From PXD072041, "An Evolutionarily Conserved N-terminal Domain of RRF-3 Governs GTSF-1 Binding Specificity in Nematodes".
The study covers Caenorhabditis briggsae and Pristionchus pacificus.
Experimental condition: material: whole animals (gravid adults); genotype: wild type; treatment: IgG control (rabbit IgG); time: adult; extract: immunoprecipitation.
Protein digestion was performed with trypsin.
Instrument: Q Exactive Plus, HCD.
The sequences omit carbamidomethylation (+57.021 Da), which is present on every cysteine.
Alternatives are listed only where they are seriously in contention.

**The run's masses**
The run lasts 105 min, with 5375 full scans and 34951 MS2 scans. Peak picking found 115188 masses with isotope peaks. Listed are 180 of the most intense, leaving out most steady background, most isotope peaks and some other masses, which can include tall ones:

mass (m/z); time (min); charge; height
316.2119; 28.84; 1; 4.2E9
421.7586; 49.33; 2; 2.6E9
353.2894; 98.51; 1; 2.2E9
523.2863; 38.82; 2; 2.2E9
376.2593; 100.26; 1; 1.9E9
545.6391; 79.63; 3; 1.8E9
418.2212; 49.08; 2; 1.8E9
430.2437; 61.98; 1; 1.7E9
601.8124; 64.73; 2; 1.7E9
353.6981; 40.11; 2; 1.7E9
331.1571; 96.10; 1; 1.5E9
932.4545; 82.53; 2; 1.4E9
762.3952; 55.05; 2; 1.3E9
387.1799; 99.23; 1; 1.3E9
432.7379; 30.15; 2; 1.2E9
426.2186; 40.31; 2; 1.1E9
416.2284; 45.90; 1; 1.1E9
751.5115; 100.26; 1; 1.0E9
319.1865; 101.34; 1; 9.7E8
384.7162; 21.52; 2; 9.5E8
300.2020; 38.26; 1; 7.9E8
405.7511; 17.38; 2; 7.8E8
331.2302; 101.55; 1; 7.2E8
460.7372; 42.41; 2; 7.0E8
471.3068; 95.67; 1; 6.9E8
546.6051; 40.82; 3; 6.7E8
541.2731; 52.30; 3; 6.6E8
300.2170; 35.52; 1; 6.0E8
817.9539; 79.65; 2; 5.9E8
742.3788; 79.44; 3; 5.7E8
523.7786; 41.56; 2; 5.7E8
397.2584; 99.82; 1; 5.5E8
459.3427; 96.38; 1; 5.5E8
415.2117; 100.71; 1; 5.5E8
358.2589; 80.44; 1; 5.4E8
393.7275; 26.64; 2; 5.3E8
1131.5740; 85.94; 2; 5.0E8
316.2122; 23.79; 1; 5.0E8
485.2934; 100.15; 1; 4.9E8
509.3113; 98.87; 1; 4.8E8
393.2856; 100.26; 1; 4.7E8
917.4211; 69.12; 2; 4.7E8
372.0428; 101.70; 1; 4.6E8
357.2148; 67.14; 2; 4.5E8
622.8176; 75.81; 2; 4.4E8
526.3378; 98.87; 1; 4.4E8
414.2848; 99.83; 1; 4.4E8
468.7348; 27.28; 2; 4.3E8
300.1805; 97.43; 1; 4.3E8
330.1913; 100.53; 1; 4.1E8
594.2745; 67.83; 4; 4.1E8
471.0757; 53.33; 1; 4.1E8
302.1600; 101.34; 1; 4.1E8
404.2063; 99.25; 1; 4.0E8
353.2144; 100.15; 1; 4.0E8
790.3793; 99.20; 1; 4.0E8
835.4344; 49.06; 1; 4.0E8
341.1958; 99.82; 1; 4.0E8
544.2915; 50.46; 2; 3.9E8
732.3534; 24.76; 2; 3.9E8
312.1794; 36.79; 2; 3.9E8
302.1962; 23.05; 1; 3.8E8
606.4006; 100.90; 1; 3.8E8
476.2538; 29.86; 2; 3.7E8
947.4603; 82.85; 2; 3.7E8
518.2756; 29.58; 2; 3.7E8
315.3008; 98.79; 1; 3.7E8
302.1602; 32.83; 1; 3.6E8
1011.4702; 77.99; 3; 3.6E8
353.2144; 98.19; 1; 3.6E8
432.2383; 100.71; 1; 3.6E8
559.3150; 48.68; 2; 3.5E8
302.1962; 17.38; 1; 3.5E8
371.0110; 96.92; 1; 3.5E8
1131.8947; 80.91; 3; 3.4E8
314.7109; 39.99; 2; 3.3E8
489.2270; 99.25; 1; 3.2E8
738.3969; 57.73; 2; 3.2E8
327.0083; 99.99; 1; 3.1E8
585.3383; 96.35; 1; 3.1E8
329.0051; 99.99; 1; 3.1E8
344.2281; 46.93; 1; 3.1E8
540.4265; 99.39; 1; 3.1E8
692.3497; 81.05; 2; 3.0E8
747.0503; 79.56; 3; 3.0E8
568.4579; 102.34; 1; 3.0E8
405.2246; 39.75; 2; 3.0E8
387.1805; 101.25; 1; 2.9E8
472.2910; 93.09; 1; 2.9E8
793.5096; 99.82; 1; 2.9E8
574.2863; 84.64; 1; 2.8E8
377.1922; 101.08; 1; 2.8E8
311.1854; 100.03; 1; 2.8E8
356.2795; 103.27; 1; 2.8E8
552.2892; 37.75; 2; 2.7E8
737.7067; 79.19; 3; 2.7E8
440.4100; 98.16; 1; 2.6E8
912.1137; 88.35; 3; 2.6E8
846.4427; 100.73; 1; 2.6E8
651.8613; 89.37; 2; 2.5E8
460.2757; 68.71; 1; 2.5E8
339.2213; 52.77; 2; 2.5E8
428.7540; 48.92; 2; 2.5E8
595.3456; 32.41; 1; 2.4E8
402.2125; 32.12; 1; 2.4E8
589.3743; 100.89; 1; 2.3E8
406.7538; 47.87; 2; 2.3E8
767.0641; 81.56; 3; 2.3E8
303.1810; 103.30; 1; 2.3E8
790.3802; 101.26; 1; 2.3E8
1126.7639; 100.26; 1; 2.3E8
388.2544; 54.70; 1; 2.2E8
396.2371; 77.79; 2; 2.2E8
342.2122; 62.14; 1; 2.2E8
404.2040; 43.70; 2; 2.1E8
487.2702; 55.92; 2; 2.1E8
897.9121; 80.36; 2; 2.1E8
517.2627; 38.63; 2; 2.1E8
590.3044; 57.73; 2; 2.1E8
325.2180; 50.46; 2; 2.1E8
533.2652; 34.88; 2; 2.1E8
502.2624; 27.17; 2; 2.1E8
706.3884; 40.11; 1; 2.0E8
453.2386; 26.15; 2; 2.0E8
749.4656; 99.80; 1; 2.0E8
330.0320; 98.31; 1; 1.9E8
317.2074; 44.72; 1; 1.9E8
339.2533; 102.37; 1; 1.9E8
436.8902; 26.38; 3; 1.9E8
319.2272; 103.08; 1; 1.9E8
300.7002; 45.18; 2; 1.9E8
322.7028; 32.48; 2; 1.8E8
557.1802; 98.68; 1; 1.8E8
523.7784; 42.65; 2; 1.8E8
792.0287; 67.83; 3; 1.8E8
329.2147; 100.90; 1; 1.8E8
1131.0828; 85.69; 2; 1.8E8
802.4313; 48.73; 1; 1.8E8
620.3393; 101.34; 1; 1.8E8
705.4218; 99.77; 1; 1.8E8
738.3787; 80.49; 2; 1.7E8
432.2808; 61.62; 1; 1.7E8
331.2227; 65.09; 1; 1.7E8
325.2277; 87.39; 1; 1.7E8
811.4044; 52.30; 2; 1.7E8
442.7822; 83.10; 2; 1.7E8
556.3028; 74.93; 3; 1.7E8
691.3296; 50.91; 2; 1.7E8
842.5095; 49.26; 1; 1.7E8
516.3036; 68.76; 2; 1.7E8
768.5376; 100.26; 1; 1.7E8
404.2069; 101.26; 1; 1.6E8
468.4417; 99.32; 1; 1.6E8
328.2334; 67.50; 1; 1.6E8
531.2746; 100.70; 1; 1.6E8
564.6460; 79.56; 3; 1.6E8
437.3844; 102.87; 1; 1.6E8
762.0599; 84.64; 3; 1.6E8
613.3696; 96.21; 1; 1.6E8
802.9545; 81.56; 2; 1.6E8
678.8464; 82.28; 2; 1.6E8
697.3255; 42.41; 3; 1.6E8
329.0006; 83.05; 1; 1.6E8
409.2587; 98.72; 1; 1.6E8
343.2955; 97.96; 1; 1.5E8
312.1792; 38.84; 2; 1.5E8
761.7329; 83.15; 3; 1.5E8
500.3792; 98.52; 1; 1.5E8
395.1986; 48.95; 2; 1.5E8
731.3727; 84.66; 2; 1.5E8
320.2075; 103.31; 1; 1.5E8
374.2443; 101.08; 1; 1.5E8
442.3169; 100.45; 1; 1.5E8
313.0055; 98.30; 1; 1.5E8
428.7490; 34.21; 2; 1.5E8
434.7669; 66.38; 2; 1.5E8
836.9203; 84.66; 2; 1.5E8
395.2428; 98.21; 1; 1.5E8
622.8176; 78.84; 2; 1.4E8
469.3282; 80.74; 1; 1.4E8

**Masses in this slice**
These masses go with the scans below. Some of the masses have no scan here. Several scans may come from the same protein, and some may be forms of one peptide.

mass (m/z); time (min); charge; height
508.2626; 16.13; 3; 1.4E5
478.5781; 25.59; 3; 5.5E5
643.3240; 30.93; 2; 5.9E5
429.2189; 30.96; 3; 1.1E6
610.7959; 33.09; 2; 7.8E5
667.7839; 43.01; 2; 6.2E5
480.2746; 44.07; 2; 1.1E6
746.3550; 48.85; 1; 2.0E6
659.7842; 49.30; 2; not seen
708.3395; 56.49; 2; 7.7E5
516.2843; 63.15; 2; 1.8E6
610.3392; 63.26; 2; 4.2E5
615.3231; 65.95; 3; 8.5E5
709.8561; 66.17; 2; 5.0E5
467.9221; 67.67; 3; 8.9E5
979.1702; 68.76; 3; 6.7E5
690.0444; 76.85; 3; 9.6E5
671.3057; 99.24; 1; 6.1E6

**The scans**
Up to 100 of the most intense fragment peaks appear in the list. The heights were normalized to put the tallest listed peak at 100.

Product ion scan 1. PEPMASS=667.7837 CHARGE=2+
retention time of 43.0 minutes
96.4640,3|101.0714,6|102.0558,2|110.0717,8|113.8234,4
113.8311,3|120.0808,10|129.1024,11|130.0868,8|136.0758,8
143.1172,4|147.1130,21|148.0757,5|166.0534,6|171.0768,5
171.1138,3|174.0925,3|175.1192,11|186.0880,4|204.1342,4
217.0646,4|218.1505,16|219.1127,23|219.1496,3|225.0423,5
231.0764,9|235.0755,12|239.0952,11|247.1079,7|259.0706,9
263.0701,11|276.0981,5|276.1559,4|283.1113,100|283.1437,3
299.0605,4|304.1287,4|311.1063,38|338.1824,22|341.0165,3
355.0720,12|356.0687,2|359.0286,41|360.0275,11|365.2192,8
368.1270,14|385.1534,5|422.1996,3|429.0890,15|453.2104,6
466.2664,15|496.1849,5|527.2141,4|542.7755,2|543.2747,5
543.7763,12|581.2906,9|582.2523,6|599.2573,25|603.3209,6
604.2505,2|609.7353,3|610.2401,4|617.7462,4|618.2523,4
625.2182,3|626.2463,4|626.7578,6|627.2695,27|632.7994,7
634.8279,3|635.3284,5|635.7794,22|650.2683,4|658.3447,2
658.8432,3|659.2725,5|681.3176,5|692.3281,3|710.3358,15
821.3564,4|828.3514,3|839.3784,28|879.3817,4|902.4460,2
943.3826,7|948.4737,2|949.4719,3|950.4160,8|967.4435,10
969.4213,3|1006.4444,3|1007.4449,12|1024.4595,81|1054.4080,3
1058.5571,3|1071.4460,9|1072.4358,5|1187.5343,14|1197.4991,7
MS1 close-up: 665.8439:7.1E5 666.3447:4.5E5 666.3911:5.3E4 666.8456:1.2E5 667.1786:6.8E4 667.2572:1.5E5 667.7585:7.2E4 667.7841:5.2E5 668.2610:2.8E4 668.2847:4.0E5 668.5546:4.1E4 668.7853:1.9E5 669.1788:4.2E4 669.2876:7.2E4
Peptide call: M[Oxidation]YGQEEDTFAK (high)
Source protein: Uncharacterized protein (WBGene00098950, A0A2A6C017, Pristionchus pacificus)
Peak annotations: imm Q = 101.07, imm E = 102.06, imm F = 120.08, y1-H2O = 129.10, y1-NH3 = 130.09, imm Y = 136.08, y1 = 147.11, int. GQ = 186.09, y2 = 218.15, int. FA = 219.11, b2-CH4SO = 247.11, a2 = 283.11, b3-CH4SO = 304.13, b2 = 311.11, y3 = 365.22, b3 = 368.13, y4 = 466.27, b4 = 496.18, y5 = 581.29, prec-CH4SO²⁺ = 635.78, prec-NH3²⁺ = 659.27, y6-H2O = 692.33, y6 = 710.34, y7 = 839.38, y8-NH3 = 950.42, y8 = 967.44, y9-H2O = 1006.44, y9 = 1024.46, y10 = 1187.53

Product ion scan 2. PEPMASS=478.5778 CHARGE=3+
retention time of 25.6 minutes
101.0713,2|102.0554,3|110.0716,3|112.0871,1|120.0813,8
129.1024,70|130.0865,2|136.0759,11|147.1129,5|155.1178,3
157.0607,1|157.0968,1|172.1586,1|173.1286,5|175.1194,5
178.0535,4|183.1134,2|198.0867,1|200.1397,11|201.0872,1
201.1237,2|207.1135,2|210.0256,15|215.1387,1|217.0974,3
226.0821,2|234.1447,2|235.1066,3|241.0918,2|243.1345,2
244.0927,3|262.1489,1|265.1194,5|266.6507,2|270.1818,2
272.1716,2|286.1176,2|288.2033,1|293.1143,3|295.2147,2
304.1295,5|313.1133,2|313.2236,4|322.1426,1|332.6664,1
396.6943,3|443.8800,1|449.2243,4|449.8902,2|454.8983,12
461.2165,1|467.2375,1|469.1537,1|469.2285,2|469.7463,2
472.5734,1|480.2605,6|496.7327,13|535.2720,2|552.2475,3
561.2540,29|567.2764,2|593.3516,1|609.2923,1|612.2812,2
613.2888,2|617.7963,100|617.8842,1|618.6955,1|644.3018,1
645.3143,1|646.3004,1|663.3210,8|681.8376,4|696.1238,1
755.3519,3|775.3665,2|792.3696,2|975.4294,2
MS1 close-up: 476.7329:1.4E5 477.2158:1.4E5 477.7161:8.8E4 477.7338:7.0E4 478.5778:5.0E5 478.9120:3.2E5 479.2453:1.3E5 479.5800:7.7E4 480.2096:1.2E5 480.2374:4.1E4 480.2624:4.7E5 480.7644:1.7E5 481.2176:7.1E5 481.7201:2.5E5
Peptide call: AKLEAEMESNRR (high)
Source protein: Uncharacterized protein (WBGene00098950, A0A2A6C017, Pristionchus pacificus)
Peak annotations: imm E = 102.06, imm R-NH3 = 112.09, y1 = 175.12, b2-NH3 = 183.11, b2 = 200.14, int. EA = 201.09, int. LE-CO = 215.14, int. LE = 243.13, y4²⁺ = 266.65, b3-H2O = 295.21, b3 = 313.22, y6²⁺ = 396.69, y11³⁺ = 454.90, y7²⁺ = 461.22, prec-H2O³⁺ = 472.57, y8²⁺ = 496.73, y9²⁺ = 561.25, y10²⁺ = 617.80, y11²⁺ = 681.84, y6 = 792.37, y8-NH3 = 975.43

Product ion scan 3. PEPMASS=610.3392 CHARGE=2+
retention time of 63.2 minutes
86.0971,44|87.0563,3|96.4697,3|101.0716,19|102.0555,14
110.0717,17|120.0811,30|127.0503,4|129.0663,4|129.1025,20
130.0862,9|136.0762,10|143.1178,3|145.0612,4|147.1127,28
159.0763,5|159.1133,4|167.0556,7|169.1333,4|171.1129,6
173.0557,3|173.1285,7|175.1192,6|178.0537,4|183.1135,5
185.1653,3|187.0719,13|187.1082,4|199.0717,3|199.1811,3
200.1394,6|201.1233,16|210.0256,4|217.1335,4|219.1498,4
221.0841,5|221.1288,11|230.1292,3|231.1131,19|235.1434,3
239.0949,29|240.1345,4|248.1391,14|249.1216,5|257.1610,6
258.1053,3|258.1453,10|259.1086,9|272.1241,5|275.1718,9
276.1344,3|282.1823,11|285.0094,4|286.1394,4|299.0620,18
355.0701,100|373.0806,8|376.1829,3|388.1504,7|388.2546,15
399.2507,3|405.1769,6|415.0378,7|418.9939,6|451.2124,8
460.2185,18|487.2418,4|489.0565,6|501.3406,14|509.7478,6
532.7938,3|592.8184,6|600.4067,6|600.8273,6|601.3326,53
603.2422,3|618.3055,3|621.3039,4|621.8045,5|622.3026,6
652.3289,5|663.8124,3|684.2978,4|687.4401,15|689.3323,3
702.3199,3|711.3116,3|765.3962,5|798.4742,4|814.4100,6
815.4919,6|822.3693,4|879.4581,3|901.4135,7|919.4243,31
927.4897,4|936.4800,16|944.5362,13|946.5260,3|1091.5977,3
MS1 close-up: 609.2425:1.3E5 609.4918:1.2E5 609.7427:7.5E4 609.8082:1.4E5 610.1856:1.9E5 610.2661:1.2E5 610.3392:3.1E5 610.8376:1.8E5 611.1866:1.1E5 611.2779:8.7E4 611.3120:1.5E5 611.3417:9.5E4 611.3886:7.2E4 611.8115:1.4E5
Peptide call: QFEQSVLLQK (high)
Source protein: Uncharacterized protein (WBGene00098950, A0A2A6C017, Pristionchus pacificus)
Peak annotations: imm L/I = 86.10, a1 = 101.07, imm E = 102.06, imm F = 120.08, y1-H2O = 129.10, y1-NH3 = 130.09, y1 = 147.11, a2 = 248.14, y2-H2O = 257.16, y2-NH3 = 258.15, b2-NH3 = 259.11, y2 = 275.17, b2 = 276.13, b3-NH3 = 388.15, y3 = 388.25, y7-H2O²⁺ = 399.25, b3 = 405.18, y4 = 501.34, y5 = 600.41, prec-H2O²⁺ = 601.33, b5-NH3 = 603.24, y6 = 687.44, y7-NH3 = 798.47, b7-H2O = 814.41, y7 = 815.49, b8-H2O = 927.49, y8 = 944.54
Likely also present: DAVGNLYLNDK, 2+, precursor 611.31. Ions: b2 = 187.07, b3 = 286.14, y3 = 376.18, y5 = 652.33, y7 = 879.46, y8 = 936.48

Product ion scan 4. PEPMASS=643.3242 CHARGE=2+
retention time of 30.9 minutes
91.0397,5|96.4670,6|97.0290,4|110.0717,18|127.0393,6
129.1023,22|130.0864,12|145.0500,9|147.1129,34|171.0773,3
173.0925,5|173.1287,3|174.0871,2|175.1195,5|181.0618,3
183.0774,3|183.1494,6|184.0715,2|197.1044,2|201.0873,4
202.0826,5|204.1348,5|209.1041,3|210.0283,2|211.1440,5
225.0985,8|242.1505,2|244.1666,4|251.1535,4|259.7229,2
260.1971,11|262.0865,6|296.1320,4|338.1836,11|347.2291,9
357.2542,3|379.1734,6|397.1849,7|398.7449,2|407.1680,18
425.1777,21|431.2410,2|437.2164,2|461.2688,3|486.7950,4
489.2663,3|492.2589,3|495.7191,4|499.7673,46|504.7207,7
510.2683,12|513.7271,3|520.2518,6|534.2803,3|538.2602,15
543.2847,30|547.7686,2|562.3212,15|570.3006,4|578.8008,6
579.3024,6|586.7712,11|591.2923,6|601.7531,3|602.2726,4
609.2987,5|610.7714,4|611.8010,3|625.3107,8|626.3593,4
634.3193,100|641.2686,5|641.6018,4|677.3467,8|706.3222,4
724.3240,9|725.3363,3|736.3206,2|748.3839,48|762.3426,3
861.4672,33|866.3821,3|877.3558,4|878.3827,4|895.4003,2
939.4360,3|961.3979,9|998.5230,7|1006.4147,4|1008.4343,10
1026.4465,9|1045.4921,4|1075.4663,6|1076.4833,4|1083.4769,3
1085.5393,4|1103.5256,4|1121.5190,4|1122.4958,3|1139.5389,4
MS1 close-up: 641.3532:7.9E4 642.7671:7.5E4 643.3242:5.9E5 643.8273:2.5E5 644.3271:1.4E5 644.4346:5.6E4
Peptide call: EASHLADTNSLK (high)
Source protein: Uncharacterized protein (WBGene00098950, A0A2A6C017, Pristionchus pacificus)
Peak annotations: imm H = 110.07, y1-H2O = 129.10, y1-NH3 = 130.09, y1 = 147.11, a2 = 173.09, int. NS-CO = 174.09, b2-H2O = 183.08, int. NS-H2O = 184.07, int. SH-CO = 197.10, b2 = 201.09, int. NS = 202.08, int. SH = 225.10, y2 = 260.20, int. SHL = 338.18, y3 = 347.23, a4 = 397.18, b4-H2O = 407.17, b4 = 425.18, y8²⁺ = 431.24, int. HLAD = 437.22, y4 = 461.27, y9²⁺ = 499.77, b10-H2O²⁺ = 504.72, a5 = 510.27, b10²⁺ = 513.73, b5-H2O = 520.25, y10-H2O²⁺ = 534.28, b5 = 538.26, y10²⁺ = 543.28, y5 = 562.32, y11²⁺ = 578.80, y11²⁺ iso1 = 579.30, b6-H2O = 591.29, b6 = 609.30, prec-H2O²⁺ = 634.32, y6 = 677.35, b7-H2O = 706.32, b7 = 724.32, y7 = 748.38, y8 = 861.47, y9 = 998.52, b10-H2O = 1008.43, b10 = 1026.45, b11-H2O = 1121.52, b11-NH3 = 1122.50, b11 = 1139.54

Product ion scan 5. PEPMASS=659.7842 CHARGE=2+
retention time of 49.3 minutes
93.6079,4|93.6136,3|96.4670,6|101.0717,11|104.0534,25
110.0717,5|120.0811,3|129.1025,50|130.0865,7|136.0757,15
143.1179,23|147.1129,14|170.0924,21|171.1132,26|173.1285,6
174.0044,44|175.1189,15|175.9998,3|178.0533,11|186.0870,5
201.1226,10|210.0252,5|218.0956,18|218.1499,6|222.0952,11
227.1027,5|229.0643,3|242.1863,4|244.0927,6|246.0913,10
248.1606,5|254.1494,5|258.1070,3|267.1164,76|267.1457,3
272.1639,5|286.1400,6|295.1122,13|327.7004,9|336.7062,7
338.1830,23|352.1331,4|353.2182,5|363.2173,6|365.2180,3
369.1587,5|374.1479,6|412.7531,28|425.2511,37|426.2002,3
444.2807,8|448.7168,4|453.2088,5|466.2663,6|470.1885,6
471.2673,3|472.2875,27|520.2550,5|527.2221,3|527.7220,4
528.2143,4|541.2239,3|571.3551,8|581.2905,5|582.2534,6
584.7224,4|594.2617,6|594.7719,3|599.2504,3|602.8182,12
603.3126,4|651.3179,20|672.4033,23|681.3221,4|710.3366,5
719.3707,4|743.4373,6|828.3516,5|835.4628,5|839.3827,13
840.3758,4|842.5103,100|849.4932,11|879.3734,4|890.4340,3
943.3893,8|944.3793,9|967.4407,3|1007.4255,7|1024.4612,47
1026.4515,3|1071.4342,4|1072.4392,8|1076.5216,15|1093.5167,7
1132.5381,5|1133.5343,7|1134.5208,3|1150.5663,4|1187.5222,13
Compared with scan 1, this peptide measures about 16.00 Da lighter. Shared peaks include that scan's y3, y4, y5, y6, y7, y8, y9 and y10. Moved by the same mass: that scan's b2 to 295.11, b3 to 352.13.
Peptide call: MYGQEEDTFAK (high)
Source protein: Uncharacterized protein (WBGene00098950, A0A2A6C017, Pristionchus pacificus)
Peak annotations: imm Q = 101.07, imm M = 104.05, imm F = 120.08, y1-H2O = 129.10, y1-NH3 = 130.09, imm Y = 136.08, y1 = 147.11, y2-NH3 = 201.12, y2 = 218.15, a2 = 267.12, b2 = 295.11, b3 = 352.13, y3 = 365.22, y4 = 466.27, y5 = 581.29, y10²⁺ = 594.26, y6 = 710.34, y7 = 839.38, y8 = 967.44, y9-NH3 = 1007.43, y9 = 1024.46, y10 = 1187.52

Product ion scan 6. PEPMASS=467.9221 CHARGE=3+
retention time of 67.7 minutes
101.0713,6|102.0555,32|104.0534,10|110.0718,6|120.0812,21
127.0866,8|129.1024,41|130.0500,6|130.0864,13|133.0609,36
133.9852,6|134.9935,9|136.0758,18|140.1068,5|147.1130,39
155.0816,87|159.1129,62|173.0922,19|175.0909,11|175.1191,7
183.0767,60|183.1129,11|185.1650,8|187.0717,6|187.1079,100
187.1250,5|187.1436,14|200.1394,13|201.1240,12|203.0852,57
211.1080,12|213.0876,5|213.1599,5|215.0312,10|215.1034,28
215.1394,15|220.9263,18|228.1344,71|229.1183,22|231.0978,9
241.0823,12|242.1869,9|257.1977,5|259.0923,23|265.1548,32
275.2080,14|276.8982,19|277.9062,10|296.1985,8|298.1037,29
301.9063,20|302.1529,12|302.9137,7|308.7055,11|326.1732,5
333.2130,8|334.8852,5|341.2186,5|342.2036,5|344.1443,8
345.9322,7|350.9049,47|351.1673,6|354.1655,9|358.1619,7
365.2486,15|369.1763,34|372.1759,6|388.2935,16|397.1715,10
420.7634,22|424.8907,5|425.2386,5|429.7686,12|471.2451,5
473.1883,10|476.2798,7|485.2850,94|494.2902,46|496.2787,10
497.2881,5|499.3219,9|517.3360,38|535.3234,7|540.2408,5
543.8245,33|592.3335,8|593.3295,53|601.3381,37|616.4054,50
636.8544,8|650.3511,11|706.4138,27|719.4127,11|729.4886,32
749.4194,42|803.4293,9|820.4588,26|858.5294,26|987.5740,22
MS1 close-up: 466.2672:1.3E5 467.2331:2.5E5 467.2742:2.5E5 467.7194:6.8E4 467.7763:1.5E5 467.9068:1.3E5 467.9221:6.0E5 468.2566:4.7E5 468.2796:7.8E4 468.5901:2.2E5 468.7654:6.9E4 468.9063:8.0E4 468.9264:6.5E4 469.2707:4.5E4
Peptide call: EADVEEIVELKK (high)
Source protein: Uncharacterized protein (WBGene00098950, A0A2A6C017, Pristionchus pacificus)
Peak annotations: a1 = 102.06, y1-H2O = 129.10, y1-NH3 = 130.09, y1 = 147.11, a2 = 173.09, b2-H2O = 183.08, y2-H2O = 257.20, y2 = 275.21, b3-H2O = 298.10, y5²⁺ = 308.71, int. EIV = 342.20, int. DVE = 344.14, int. EEI-H2O = 354.17, int. VEE = 358.16, y6²⁺ = 365.25, int. EEI = 372.18, y3 = 388.29, b4-H2O = 397.17, y7-H2O²⁺ = 420.76, y7²⁺ = 429.77, int. VEEI = 471.25, int. DVEE = 473.19, y8-H2O²⁺ = 485.29, y8²⁺ = 494.29, y4-H2O = 499.32, y4 = 517.34, y9²⁺ = 543.82, y10-H2O²⁺ = 592.33, y10²⁺ = 601.34, y5 = 616.41, y11²⁺ = 636.85, y6 = 729.49, y7 = 858.53, y8 = 987.57

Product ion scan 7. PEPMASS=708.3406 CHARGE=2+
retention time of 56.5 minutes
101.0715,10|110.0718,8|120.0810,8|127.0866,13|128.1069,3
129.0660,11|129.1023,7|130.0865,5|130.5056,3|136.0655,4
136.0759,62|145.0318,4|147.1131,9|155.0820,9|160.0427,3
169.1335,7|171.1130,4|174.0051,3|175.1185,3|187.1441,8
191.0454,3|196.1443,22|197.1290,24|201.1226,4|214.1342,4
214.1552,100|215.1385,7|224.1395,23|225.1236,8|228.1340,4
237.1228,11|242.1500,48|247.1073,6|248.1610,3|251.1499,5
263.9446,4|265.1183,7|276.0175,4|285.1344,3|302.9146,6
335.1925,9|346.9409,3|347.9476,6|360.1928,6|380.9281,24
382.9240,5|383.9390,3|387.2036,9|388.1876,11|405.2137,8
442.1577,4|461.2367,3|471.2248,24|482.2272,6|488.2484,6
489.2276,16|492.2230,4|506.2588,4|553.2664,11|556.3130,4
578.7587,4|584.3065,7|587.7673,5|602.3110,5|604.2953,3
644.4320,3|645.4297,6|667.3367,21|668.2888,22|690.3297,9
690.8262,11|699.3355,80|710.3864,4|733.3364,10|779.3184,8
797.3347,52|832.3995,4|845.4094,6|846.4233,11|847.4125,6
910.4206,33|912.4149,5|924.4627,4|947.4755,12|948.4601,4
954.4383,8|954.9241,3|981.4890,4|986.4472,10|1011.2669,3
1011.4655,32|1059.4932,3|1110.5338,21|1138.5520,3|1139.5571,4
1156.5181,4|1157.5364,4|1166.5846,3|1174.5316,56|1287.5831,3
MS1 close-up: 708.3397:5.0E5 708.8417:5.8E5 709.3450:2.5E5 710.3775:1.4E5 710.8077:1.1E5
Peptide call: QIYTLEDAM[Oxidation]STK (high)
Source protein: Uncharacterized protein (WBGene00098950, A0A2A6C017, Pristionchus pacificus)
Peak annotations: a1 = 101.07, y1-H2O = 129.10, y1-NH3 = 130.09, imm Y = 136.08, y1 = 147.11, int. TL-CO = 187.14, int. TL-H2O = 197.13, a2 = 214.16, int. TL = 215.14, b2-H2O = 224.14, b2-NH3 = 225.12, int. YT-CO = 237.12, b2 = 242.15, int. YT-H2O = 247.11, y2 = 248.16, int. YT = 265.12, y3 = 335.19, b3-H2O = 387.20, b3-NH3 = 388.19, b3 = 405.21, y4 = 482.23, b4-H2O = 488.25, b4 = 506.26, y5 = 553.27, y10-H2O²⁺ = 578.76, y10²⁺ = 587.77, b5-NH3 = 602.31, y6-CH4SO = 604.30, y6 = 668.29, prec-H2O²⁺ = 699.34, y7-CH4SO = 733.34, y7-H2O = 779.32, y7 = 797.33, b7-H2O = 845.41, y8-CH4SO = 846.42, y8 = 910.42, y9 = 1011.47, y10-CH4SO = 1110.53, y10-H2O = 1156.52, y10 = 1174.53

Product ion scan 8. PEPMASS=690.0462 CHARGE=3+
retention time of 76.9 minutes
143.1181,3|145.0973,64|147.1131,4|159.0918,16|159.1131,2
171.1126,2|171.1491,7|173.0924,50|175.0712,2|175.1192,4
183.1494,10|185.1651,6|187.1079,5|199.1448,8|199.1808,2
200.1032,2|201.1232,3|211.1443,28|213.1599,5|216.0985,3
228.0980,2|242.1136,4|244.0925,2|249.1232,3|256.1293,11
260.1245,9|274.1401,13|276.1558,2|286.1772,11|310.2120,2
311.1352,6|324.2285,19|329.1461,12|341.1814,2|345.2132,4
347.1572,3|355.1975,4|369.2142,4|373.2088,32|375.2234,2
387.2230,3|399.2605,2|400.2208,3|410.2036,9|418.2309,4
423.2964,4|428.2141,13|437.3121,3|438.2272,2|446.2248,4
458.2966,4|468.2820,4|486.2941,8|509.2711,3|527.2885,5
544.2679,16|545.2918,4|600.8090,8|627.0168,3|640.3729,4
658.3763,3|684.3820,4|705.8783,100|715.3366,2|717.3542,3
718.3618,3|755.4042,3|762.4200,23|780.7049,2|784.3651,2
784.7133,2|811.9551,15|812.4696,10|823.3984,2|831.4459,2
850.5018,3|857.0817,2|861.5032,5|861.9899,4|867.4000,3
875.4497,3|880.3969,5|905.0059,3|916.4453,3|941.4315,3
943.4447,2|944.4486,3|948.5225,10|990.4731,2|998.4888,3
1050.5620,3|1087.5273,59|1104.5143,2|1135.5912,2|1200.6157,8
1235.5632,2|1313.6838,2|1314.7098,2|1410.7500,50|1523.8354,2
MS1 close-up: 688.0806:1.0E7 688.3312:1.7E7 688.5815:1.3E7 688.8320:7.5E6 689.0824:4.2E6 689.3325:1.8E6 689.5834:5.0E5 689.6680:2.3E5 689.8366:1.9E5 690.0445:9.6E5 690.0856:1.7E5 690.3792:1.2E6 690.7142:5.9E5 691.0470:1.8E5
Peptide call: TASSVVIPIIPDNKEEVEK (high)
Source protein: Uncharacterized protein (WBGene00098950, A0A2A6C017, Pristionchus pacificus)
Peak annotations: a2 = 145.10, y1 = 147.11, int. SV-CO = 159.11, int. VV-CO = 171.15, b2 = 173.09, int. SS = 175.07, int. IP-CO = 183.15, int. VI-CO = 185.17, int. SV = 187.11, int. VV = 199.14, int. IP = 211.14, int. VI = 213.16, b3-H2O = 242.11, int. SSV-H2O = 256.13, b3 = 260.12, int. SSV = 274.14, y2 = 276.16, int. SVV = 286.18, int. VIP = 310.21, int. IPI = 324.23, b4-H2O = 329.15, b4 = 347.16, int. SSVV = 373.21, y3 = 375.22, int. SVVI = 399.26, a5 = 418.23, int. VIPI = 423.30, b5-H2O = 428.21, int. IPII = 437.31, y7²⁺ = 438.23, b5 = 446.22, b6-H2O = 527.29, y9²⁺ = 544.27, b6 = 545.29, y10²⁺ = 600.81, b7-H2O = 640.37, b7 = 658.38, y12²⁺ = 705.88, y13²⁺ = 762.42, y14²⁺ = 811.96, b9-H2O = 850.50, y7 = 875.45, y16²⁺ = 905.01, y17²⁺ = 948.52, y8 = 990.47, y9 = 1087.53, y10 = 1200.62, y12 = 1410.75, y13 = 1523.84

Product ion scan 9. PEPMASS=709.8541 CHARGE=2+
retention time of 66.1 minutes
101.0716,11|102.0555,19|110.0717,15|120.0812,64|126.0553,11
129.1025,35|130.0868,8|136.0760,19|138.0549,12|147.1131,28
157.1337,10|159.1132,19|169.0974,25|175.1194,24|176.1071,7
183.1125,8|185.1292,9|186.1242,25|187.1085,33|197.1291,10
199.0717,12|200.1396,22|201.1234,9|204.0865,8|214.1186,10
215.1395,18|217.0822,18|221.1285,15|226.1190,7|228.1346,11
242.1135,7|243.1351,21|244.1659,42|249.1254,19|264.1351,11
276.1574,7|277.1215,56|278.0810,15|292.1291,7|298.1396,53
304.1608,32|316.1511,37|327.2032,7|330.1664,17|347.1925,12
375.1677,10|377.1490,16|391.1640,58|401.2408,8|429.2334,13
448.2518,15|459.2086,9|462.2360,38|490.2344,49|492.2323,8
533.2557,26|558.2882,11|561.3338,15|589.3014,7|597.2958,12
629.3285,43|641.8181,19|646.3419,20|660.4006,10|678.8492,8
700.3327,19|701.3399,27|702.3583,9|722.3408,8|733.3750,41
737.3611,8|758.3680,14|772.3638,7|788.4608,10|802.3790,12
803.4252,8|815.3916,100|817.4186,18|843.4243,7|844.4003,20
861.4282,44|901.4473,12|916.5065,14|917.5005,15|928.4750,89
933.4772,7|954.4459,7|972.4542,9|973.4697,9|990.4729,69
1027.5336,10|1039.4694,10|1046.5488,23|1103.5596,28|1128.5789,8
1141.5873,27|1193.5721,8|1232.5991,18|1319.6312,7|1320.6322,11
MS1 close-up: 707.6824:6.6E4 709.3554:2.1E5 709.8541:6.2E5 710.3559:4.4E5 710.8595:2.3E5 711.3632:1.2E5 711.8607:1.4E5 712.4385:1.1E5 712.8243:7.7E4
Peptide call: VSELEQSLADAEK (high)
Source protein: Uncharacterized protein (WBGene00098950, A0A2A6C017, Pristionchus pacificus)
Peak annotations: imm Q = 101.07, imm E = 102.06, y1-H2O = 129.10, y1-NH3 = 130.09, y1 = 147.11, a2 = 159.11, b2-H2O = 169.10, b2 = 187.11, y2 = 276.16, b3-H2O = 298.14, b3 = 316.15, y3-NH3 = 330.17, y3 = 347.19, a4 = 401.24, b4 = 429.23, int. SELE = 459.21, y5 = 533.26, y6 = 646.34, prec-NH3²⁺ = 701.34, y7 = 733.38, y8-H2O = 843.42, y8-NH3 = 844.40, y8 = 861.43, y9-H2O = 972.45, y9 = 990.47, y10 = 1103.56, y11 = 1232.60, y12 = 1319.63, y12 iso1 = 1320.63

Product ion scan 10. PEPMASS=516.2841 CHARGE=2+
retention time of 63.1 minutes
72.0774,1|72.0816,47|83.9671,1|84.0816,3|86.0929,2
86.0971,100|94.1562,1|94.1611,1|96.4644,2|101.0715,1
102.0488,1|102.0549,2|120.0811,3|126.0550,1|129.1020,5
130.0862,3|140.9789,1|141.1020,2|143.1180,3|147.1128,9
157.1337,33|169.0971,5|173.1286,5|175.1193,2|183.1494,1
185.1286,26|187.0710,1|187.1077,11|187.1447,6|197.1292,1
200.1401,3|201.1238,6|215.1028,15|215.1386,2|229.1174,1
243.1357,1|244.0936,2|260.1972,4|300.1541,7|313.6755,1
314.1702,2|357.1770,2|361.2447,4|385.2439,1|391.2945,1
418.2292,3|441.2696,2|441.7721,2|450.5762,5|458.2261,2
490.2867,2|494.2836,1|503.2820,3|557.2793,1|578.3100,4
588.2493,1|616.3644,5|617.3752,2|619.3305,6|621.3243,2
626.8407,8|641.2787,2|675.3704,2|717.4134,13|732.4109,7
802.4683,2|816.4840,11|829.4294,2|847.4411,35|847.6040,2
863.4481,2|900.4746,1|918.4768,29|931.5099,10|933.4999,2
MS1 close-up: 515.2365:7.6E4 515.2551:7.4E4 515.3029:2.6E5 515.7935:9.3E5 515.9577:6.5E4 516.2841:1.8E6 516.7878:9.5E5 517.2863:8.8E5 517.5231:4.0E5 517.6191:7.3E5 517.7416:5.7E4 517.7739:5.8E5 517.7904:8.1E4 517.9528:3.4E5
Peptide call: IADLEETLK (high)
Source protein: Uncharacterized protein (WBGene00098950, A0A2A6C017, Pristionchus pacificus)
Peak annotations: imm K-NH3 = 84.08, imm L/I = 86.10, imm E = 102.05, y1-H2O = 129.10, y1-NH3 = 130.09, y1 = 147.11, a2 = 157.13, b2 = 185.13, int. AD = 187.07, int. TL-CO = 187.14, int. TL-H2O = 197.13, int. DL-CO = 201.12, int. TL = 215.14, int. DL = 229.12, int. LE = 243.14, y2 = 260.20, b3 = 300.15, y3 = 361.24, y4 = 490.29, y5 = 619.33, y6 = 732.41, y7-H2O = 829.43, y7 = 847.44, y8-H2O = 900.47, y8 = 918.48

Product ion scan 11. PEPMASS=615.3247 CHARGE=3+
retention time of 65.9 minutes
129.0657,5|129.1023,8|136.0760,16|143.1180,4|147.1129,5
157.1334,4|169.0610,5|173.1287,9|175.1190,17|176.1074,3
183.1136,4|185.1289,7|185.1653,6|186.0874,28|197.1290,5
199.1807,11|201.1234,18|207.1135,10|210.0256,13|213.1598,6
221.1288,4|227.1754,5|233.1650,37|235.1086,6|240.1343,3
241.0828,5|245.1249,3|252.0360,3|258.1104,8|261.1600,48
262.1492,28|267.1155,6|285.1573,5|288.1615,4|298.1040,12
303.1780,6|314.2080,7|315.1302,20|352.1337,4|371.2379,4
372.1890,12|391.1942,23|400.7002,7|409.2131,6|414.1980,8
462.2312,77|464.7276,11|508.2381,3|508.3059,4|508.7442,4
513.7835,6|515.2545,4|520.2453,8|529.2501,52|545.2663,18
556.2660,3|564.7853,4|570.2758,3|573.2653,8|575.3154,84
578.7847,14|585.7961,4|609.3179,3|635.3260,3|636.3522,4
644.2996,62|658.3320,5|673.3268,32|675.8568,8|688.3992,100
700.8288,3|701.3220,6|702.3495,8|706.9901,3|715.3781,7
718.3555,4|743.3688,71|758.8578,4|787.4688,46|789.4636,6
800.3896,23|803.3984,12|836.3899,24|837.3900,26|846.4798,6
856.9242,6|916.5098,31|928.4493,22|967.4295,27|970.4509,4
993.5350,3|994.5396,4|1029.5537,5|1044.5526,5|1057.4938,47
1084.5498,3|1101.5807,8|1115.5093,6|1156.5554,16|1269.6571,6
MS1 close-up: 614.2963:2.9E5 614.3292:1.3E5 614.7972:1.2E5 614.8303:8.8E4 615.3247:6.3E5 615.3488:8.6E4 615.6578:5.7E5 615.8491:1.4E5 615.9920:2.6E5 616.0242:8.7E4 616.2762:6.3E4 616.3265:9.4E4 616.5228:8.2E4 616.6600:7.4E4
Peptide call: TREDAAVGQEVLLAESR (high)
Source protein: Uncharacterized protein (WBGene00098950, A0A2A6C017, Pristionchus pacificus)
Peak annotations: int. LA-CO = 157.13, y1 = 175.12, int. LA = 185.13, int. VL-CO = 185.17, int. GQ = 186.09, int. LL-CO = 199.18, int. VL = 213.16, int. LL = 227.18, y2-NH3 = 245.12, int. QE = 258.11, y2 = 262.15, int. VGQ = 285.16, y5²⁺ = 288.16, int. GQE = 315.13, b7²⁺ = 372.19, y3 = 391.19, b8²⁺ = 400.70, int. VGQE = 414.20, y4 = 462.23, b9²⁺ = 464.73, y9-H2O²⁺ = 513.78, b10-H2O²⁺ = 520.25, b10²⁺ = 529.25, a5 = 545.27, b11-NH3²⁺ = 570.28, b5 = 573.27, y5 = 575.32, b11²⁺ = 578.78, prec-H2O³⁺ = 609.32, b12²⁺ = 635.33, y12²⁺ = 636.35, b6 = 644.30, y6 = 688.40, a7 = 715.38, b7 = 743.37, y7 = 787.47, b8 = 800.39, y8 = 916.51, b9 = 928.45, b10 = 1057.49, b11 = 1156.56

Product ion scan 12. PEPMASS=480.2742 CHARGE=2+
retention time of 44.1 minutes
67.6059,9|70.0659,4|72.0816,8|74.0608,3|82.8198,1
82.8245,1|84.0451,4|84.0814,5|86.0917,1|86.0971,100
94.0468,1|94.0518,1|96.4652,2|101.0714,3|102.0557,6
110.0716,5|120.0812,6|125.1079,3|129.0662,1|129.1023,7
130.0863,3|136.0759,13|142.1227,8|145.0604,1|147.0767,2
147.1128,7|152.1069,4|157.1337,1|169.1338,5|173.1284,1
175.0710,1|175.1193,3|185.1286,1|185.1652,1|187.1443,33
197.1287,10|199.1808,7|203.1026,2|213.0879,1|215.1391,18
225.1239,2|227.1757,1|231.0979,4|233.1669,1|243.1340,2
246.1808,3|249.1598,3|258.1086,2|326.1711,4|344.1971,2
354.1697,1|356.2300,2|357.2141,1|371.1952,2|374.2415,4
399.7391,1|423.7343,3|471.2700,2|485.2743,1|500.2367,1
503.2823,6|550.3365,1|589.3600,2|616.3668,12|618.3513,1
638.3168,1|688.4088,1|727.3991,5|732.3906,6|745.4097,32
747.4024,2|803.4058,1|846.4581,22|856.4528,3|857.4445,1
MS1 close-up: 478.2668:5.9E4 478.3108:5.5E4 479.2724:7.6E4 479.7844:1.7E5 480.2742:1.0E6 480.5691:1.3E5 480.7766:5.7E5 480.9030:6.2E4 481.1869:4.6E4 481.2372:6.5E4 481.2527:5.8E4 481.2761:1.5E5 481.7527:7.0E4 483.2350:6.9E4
Peptide call: LTELEQVK (high)
Source protein: Uncharacterized protein (WBGene00098950, A0A2A6C017, Pristionchus pacificus)
Peak annotations: imm V = 72.08, imm T = 74.06, imm E-H2O = 84.05, imm K-NH3 = 84.08, imm L/I = 86.10, imm Q = 101.07, imm E = 102.06, y1-H2O = 129.10, y1-NH3 = 130.09, y1 = 147.11, a2 = 187.14, b2-H2O = 197.13, int. TE-CO = 203.10, int. TE-H2O = 213.09, b2 = 215.14, int. EL-H2O = 225.12, int. TE = 231.10, int. EL = 243.13, y2 = 246.18, int. EQ = 258.11, b3-H2O = 326.17, y3-H2O = 356.23, y3-NH3 = 357.21, int. LEQ = 371.20, y3 = 374.24, y7²⁺ = 423.73, prec-H2O²⁺ = 471.27, y4-H2O = 485.27, int. ELEQ = 500.24, y4 = 503.28, y5 = 616.37, y6-H2O = 727.40, y6 = 745.41, y7 = 846.46

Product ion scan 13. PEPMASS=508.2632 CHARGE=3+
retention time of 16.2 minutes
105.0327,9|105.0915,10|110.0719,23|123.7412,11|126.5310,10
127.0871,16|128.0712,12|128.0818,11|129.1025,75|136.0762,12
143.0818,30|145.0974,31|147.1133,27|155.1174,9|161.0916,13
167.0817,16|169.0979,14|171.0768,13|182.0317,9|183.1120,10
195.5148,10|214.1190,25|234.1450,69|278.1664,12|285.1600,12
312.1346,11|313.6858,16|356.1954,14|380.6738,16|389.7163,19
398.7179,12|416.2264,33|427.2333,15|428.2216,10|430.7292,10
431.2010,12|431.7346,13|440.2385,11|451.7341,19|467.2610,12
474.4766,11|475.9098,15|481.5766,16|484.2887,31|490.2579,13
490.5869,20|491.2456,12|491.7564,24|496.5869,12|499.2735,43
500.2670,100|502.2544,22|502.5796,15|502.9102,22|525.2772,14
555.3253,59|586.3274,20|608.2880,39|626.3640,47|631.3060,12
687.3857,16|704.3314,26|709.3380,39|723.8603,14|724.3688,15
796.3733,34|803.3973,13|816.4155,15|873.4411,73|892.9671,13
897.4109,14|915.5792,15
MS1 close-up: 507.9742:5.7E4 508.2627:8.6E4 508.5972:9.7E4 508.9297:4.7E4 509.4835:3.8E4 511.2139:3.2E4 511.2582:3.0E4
Peptide call: KAAAAAAATSTTSADSK (fairly high)
Source protein: Uncharacterized protein (WBGene00098950, A0A2A6C017, Pristionchus pacificus)
Peak annotations: b3-H2O²⁺ = 127.09, y1-H2O = 129.10, y1 = 147.11, b2-NH3 = 183.11, int. AAA = 214.12, y2 = 234.15, b7²⁺ = 278.17, b8²⁺ = 313.69, b10-H2O²⁺ = 398.72, b6-NH3 = 467.26, b6 = 484.29, prec-H2O³⁺ = 502.25, b7 = 555.33, y6 = 608.29, b8 = 626.36, y7 = 709.34, y8 = 796.37, y9 = 897.41

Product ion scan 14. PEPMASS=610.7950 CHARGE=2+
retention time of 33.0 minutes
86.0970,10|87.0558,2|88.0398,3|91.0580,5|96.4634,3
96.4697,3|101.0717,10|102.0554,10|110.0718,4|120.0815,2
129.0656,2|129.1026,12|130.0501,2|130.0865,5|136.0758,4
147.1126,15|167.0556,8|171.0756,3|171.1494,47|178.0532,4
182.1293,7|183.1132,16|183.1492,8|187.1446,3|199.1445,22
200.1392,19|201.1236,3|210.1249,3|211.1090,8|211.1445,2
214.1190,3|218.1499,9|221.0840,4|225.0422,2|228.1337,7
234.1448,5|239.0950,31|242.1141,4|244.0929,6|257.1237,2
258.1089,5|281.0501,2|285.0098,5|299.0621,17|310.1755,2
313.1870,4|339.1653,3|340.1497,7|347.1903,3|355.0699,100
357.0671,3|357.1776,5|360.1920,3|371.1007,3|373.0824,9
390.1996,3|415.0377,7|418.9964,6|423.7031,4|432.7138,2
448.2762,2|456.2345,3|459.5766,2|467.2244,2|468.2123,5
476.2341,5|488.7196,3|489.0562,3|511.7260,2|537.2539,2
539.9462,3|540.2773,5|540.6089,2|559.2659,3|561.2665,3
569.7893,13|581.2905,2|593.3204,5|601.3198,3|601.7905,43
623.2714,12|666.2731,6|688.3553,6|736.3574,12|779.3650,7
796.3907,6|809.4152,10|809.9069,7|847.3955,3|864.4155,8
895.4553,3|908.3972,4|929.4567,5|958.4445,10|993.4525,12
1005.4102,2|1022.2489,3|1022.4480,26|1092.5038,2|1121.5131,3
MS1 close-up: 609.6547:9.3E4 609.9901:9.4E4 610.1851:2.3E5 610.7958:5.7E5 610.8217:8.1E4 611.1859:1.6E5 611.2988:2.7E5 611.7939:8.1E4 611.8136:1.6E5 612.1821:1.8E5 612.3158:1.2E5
Peptide call: QVEQLM[Oxidation]EEAK (high)
Source protein: Uncharacterized protein (WBGene00098950, A0A2A6C017, Pristionchus pacificus)
Peak annotations: imm L/I = 86.10, a1 = 101.07, imm E = 102.06, y1-H2O = 129.10, y1-NH3 = 130.09, y1 = 147.11, a2 = 200.14, y2-NH3 = 201.12, b2-H2O = 210.12, b2-NH3 = 211.11, y2 = 218.15, b2 = 228.13, b3-H2O = 339.17, b3-NH3 = 340.15, y3 = 347.19, b3 = 357.18, y7-H2O²⁺ = 423.70, y7²⁺ = 432.71, b4-H2O = 467.22, b4-NH3 = 468.21, y4 = 476.23, y8-NH3²⁺ = 488.72, b5-NH3 = 581.29, prec-H2O²⁺ = 601.79, y5 = 623.27, y6 = 736.36, y7-NH3 = 847.40, y7 = 864.42, y8-CH4SO = 929.46, y8 = 993.45

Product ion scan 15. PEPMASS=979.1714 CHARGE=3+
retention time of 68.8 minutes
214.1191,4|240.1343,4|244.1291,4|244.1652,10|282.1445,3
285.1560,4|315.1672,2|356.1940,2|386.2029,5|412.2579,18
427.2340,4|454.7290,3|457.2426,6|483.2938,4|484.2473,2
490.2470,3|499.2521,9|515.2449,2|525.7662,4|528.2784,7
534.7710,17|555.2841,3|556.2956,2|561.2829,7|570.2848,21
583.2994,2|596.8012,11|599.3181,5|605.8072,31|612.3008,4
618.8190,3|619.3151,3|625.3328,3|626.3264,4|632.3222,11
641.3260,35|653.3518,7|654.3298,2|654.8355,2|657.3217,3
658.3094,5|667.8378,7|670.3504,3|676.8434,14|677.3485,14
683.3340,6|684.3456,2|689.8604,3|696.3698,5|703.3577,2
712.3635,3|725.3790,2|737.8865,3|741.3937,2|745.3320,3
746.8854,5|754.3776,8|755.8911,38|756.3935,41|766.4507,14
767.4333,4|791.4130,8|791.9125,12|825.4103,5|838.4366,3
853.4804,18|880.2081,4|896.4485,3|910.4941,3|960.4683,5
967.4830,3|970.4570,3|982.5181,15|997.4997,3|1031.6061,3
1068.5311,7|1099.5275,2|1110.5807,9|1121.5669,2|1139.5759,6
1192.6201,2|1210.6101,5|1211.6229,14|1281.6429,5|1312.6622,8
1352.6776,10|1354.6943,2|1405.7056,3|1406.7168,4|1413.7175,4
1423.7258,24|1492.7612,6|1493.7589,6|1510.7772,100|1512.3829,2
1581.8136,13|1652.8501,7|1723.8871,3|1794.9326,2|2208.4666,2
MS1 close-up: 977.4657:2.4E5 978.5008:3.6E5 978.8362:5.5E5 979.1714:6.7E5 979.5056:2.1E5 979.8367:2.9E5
Peptide call: EDKPAAAATAAAAAAAAPTTTQESPVSAPAPK at M+2 (high)
Source protein: Uncharacterized protein (WBGene00098950, A0A2A6C017, Pristionchus pacificus)
Peak annotations: int. AAA = 214.12, int. PAA = 240.13, int. DK = 244.13, y2 = 244.17, int. AAAA = 285.16, int. AAAT = 315.17, y4 = 412.26, b10-H2O²⁺ = 454.73, y5 = 483.29, b11-H2O²⁺ = 490.25, b11²⁺ = 499.25, b12-H2O²⁺ = 525.77, b12²⁺ = 534.77, b13-H2O²⁺ = 561.28, b13²⁺ = 570.28, b14-H2O²⁺ = 596.80, b14²⁺ = 605.81, b6 = 612.30, b15-H2O²⁺ = 632.32, b15²⁺ = 641.33, int. PTTTQE = 658.31, b16-H2O²⁺ = 667.84, b16²⁺ = 676.84, b16²⁺ iso1 = 677.35, b7 = 683.33, b17-H2O²⁺ = 703.36, b17²⁺ = 712.36, y15-H2O²⁺ = 746.89, b8 = 754.38, y15²⁺ = 755.89, y15²⁺ iso1 = 756.39, y8 = 766.45, y16²⁺ = 791.41, y16²⁺ iso1 = 791.91, y9 = 853.48, b22-H2O²⁺ = 967.48, y10 = 982.52, b11 = 997.50, b12 = 1068.53, y11 = 1110.58, b13-H2O = 1121.57, b13 = 1139.58, b14 = 1210.61, y12 = 1211.62, b15 = 1281.64, y13 = 1312.66, b16 = 1352.68, b17-H2O = 1405.71, b17-H2O iso1 = 1406.72, y14 = 1413.72, b17 = 1423.73, y15-H2O = 1492.76, y15-NH3 = 1493.76, y15 = 1510.78, y16 = 1581.81, y17 = 1652.85, y18 = 1723.89, y19 = 1794.93

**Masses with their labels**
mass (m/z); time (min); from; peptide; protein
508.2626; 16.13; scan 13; KAAAAAAATSTTSADSK; Uncharacterized protein (A0A2A6C017)
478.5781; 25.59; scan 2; AKLEAEMESNRR; Uncharacterized protein (A0A2A6C017)
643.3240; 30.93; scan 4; EASHLADTNSLK; Uncharacterized protein (A0A2A6C017)
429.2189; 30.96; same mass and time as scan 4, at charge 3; EASHLADTNSLK; Uncharacterized protein (A0A2A6C017)
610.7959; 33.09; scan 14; QVEQLM[Oxidation]EEAK; Uncharacterized protein (A0A2A6C017)
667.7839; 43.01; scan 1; M[Oxidation]YGQEEDTFAK; Uncharacterized protein (A0A2A6C017)
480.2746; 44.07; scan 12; LTELEQVK; Uncharacterized protein (A0A2A6C017)
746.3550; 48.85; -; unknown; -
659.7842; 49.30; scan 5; MYGQEEDTFAK; Uncharacterized protein (A0A2A6C017)
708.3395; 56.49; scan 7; QIYTLEDAM[Oxidation]STK; Uncharacterized protein (A0A2A6C017)
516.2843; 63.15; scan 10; IADLEETLK; Uncharacterized protein (A0A2A6C017)
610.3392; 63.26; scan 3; QFEQSVLLQK; Uncharacterized protein (A0A2A6C017)
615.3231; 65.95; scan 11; TREDAAVGQEVLLAESR; Uncharacterized protein (A0A2A6C017)
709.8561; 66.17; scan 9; VSELEQSLADAEK; Uncharacterized protein (A0A2A6C017)
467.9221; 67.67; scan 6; EADVEEIVELKK; Uncharacterized protein (A0A2A6C017)
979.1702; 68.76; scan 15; EDKPAAAATAAAAAAAAPTTTQESPVSAPAPK at M+2; Uncharacterized protein (A0A2A6C017)
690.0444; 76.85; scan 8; TASSVVIPIIPDNKEEVEK; Uncharacterized protein (A0A2A6C017)
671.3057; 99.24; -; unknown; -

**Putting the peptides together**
- Scans 1, 2, 3, 4, 5, 6, 7, 8, 9, 10, 11, 12, 13, 14 and 15: 14 peptides of Uncharacterized protein (WBGene00098950, A0A2A6C017, Pristionchus pacificus). These scans cover residues 92-102, 108-119, 139-187, 313-324, 367-385, 397-405, 417-443, 453-460, 473-482, 637-648, 721-733 and 749-760 of its 1152 residues.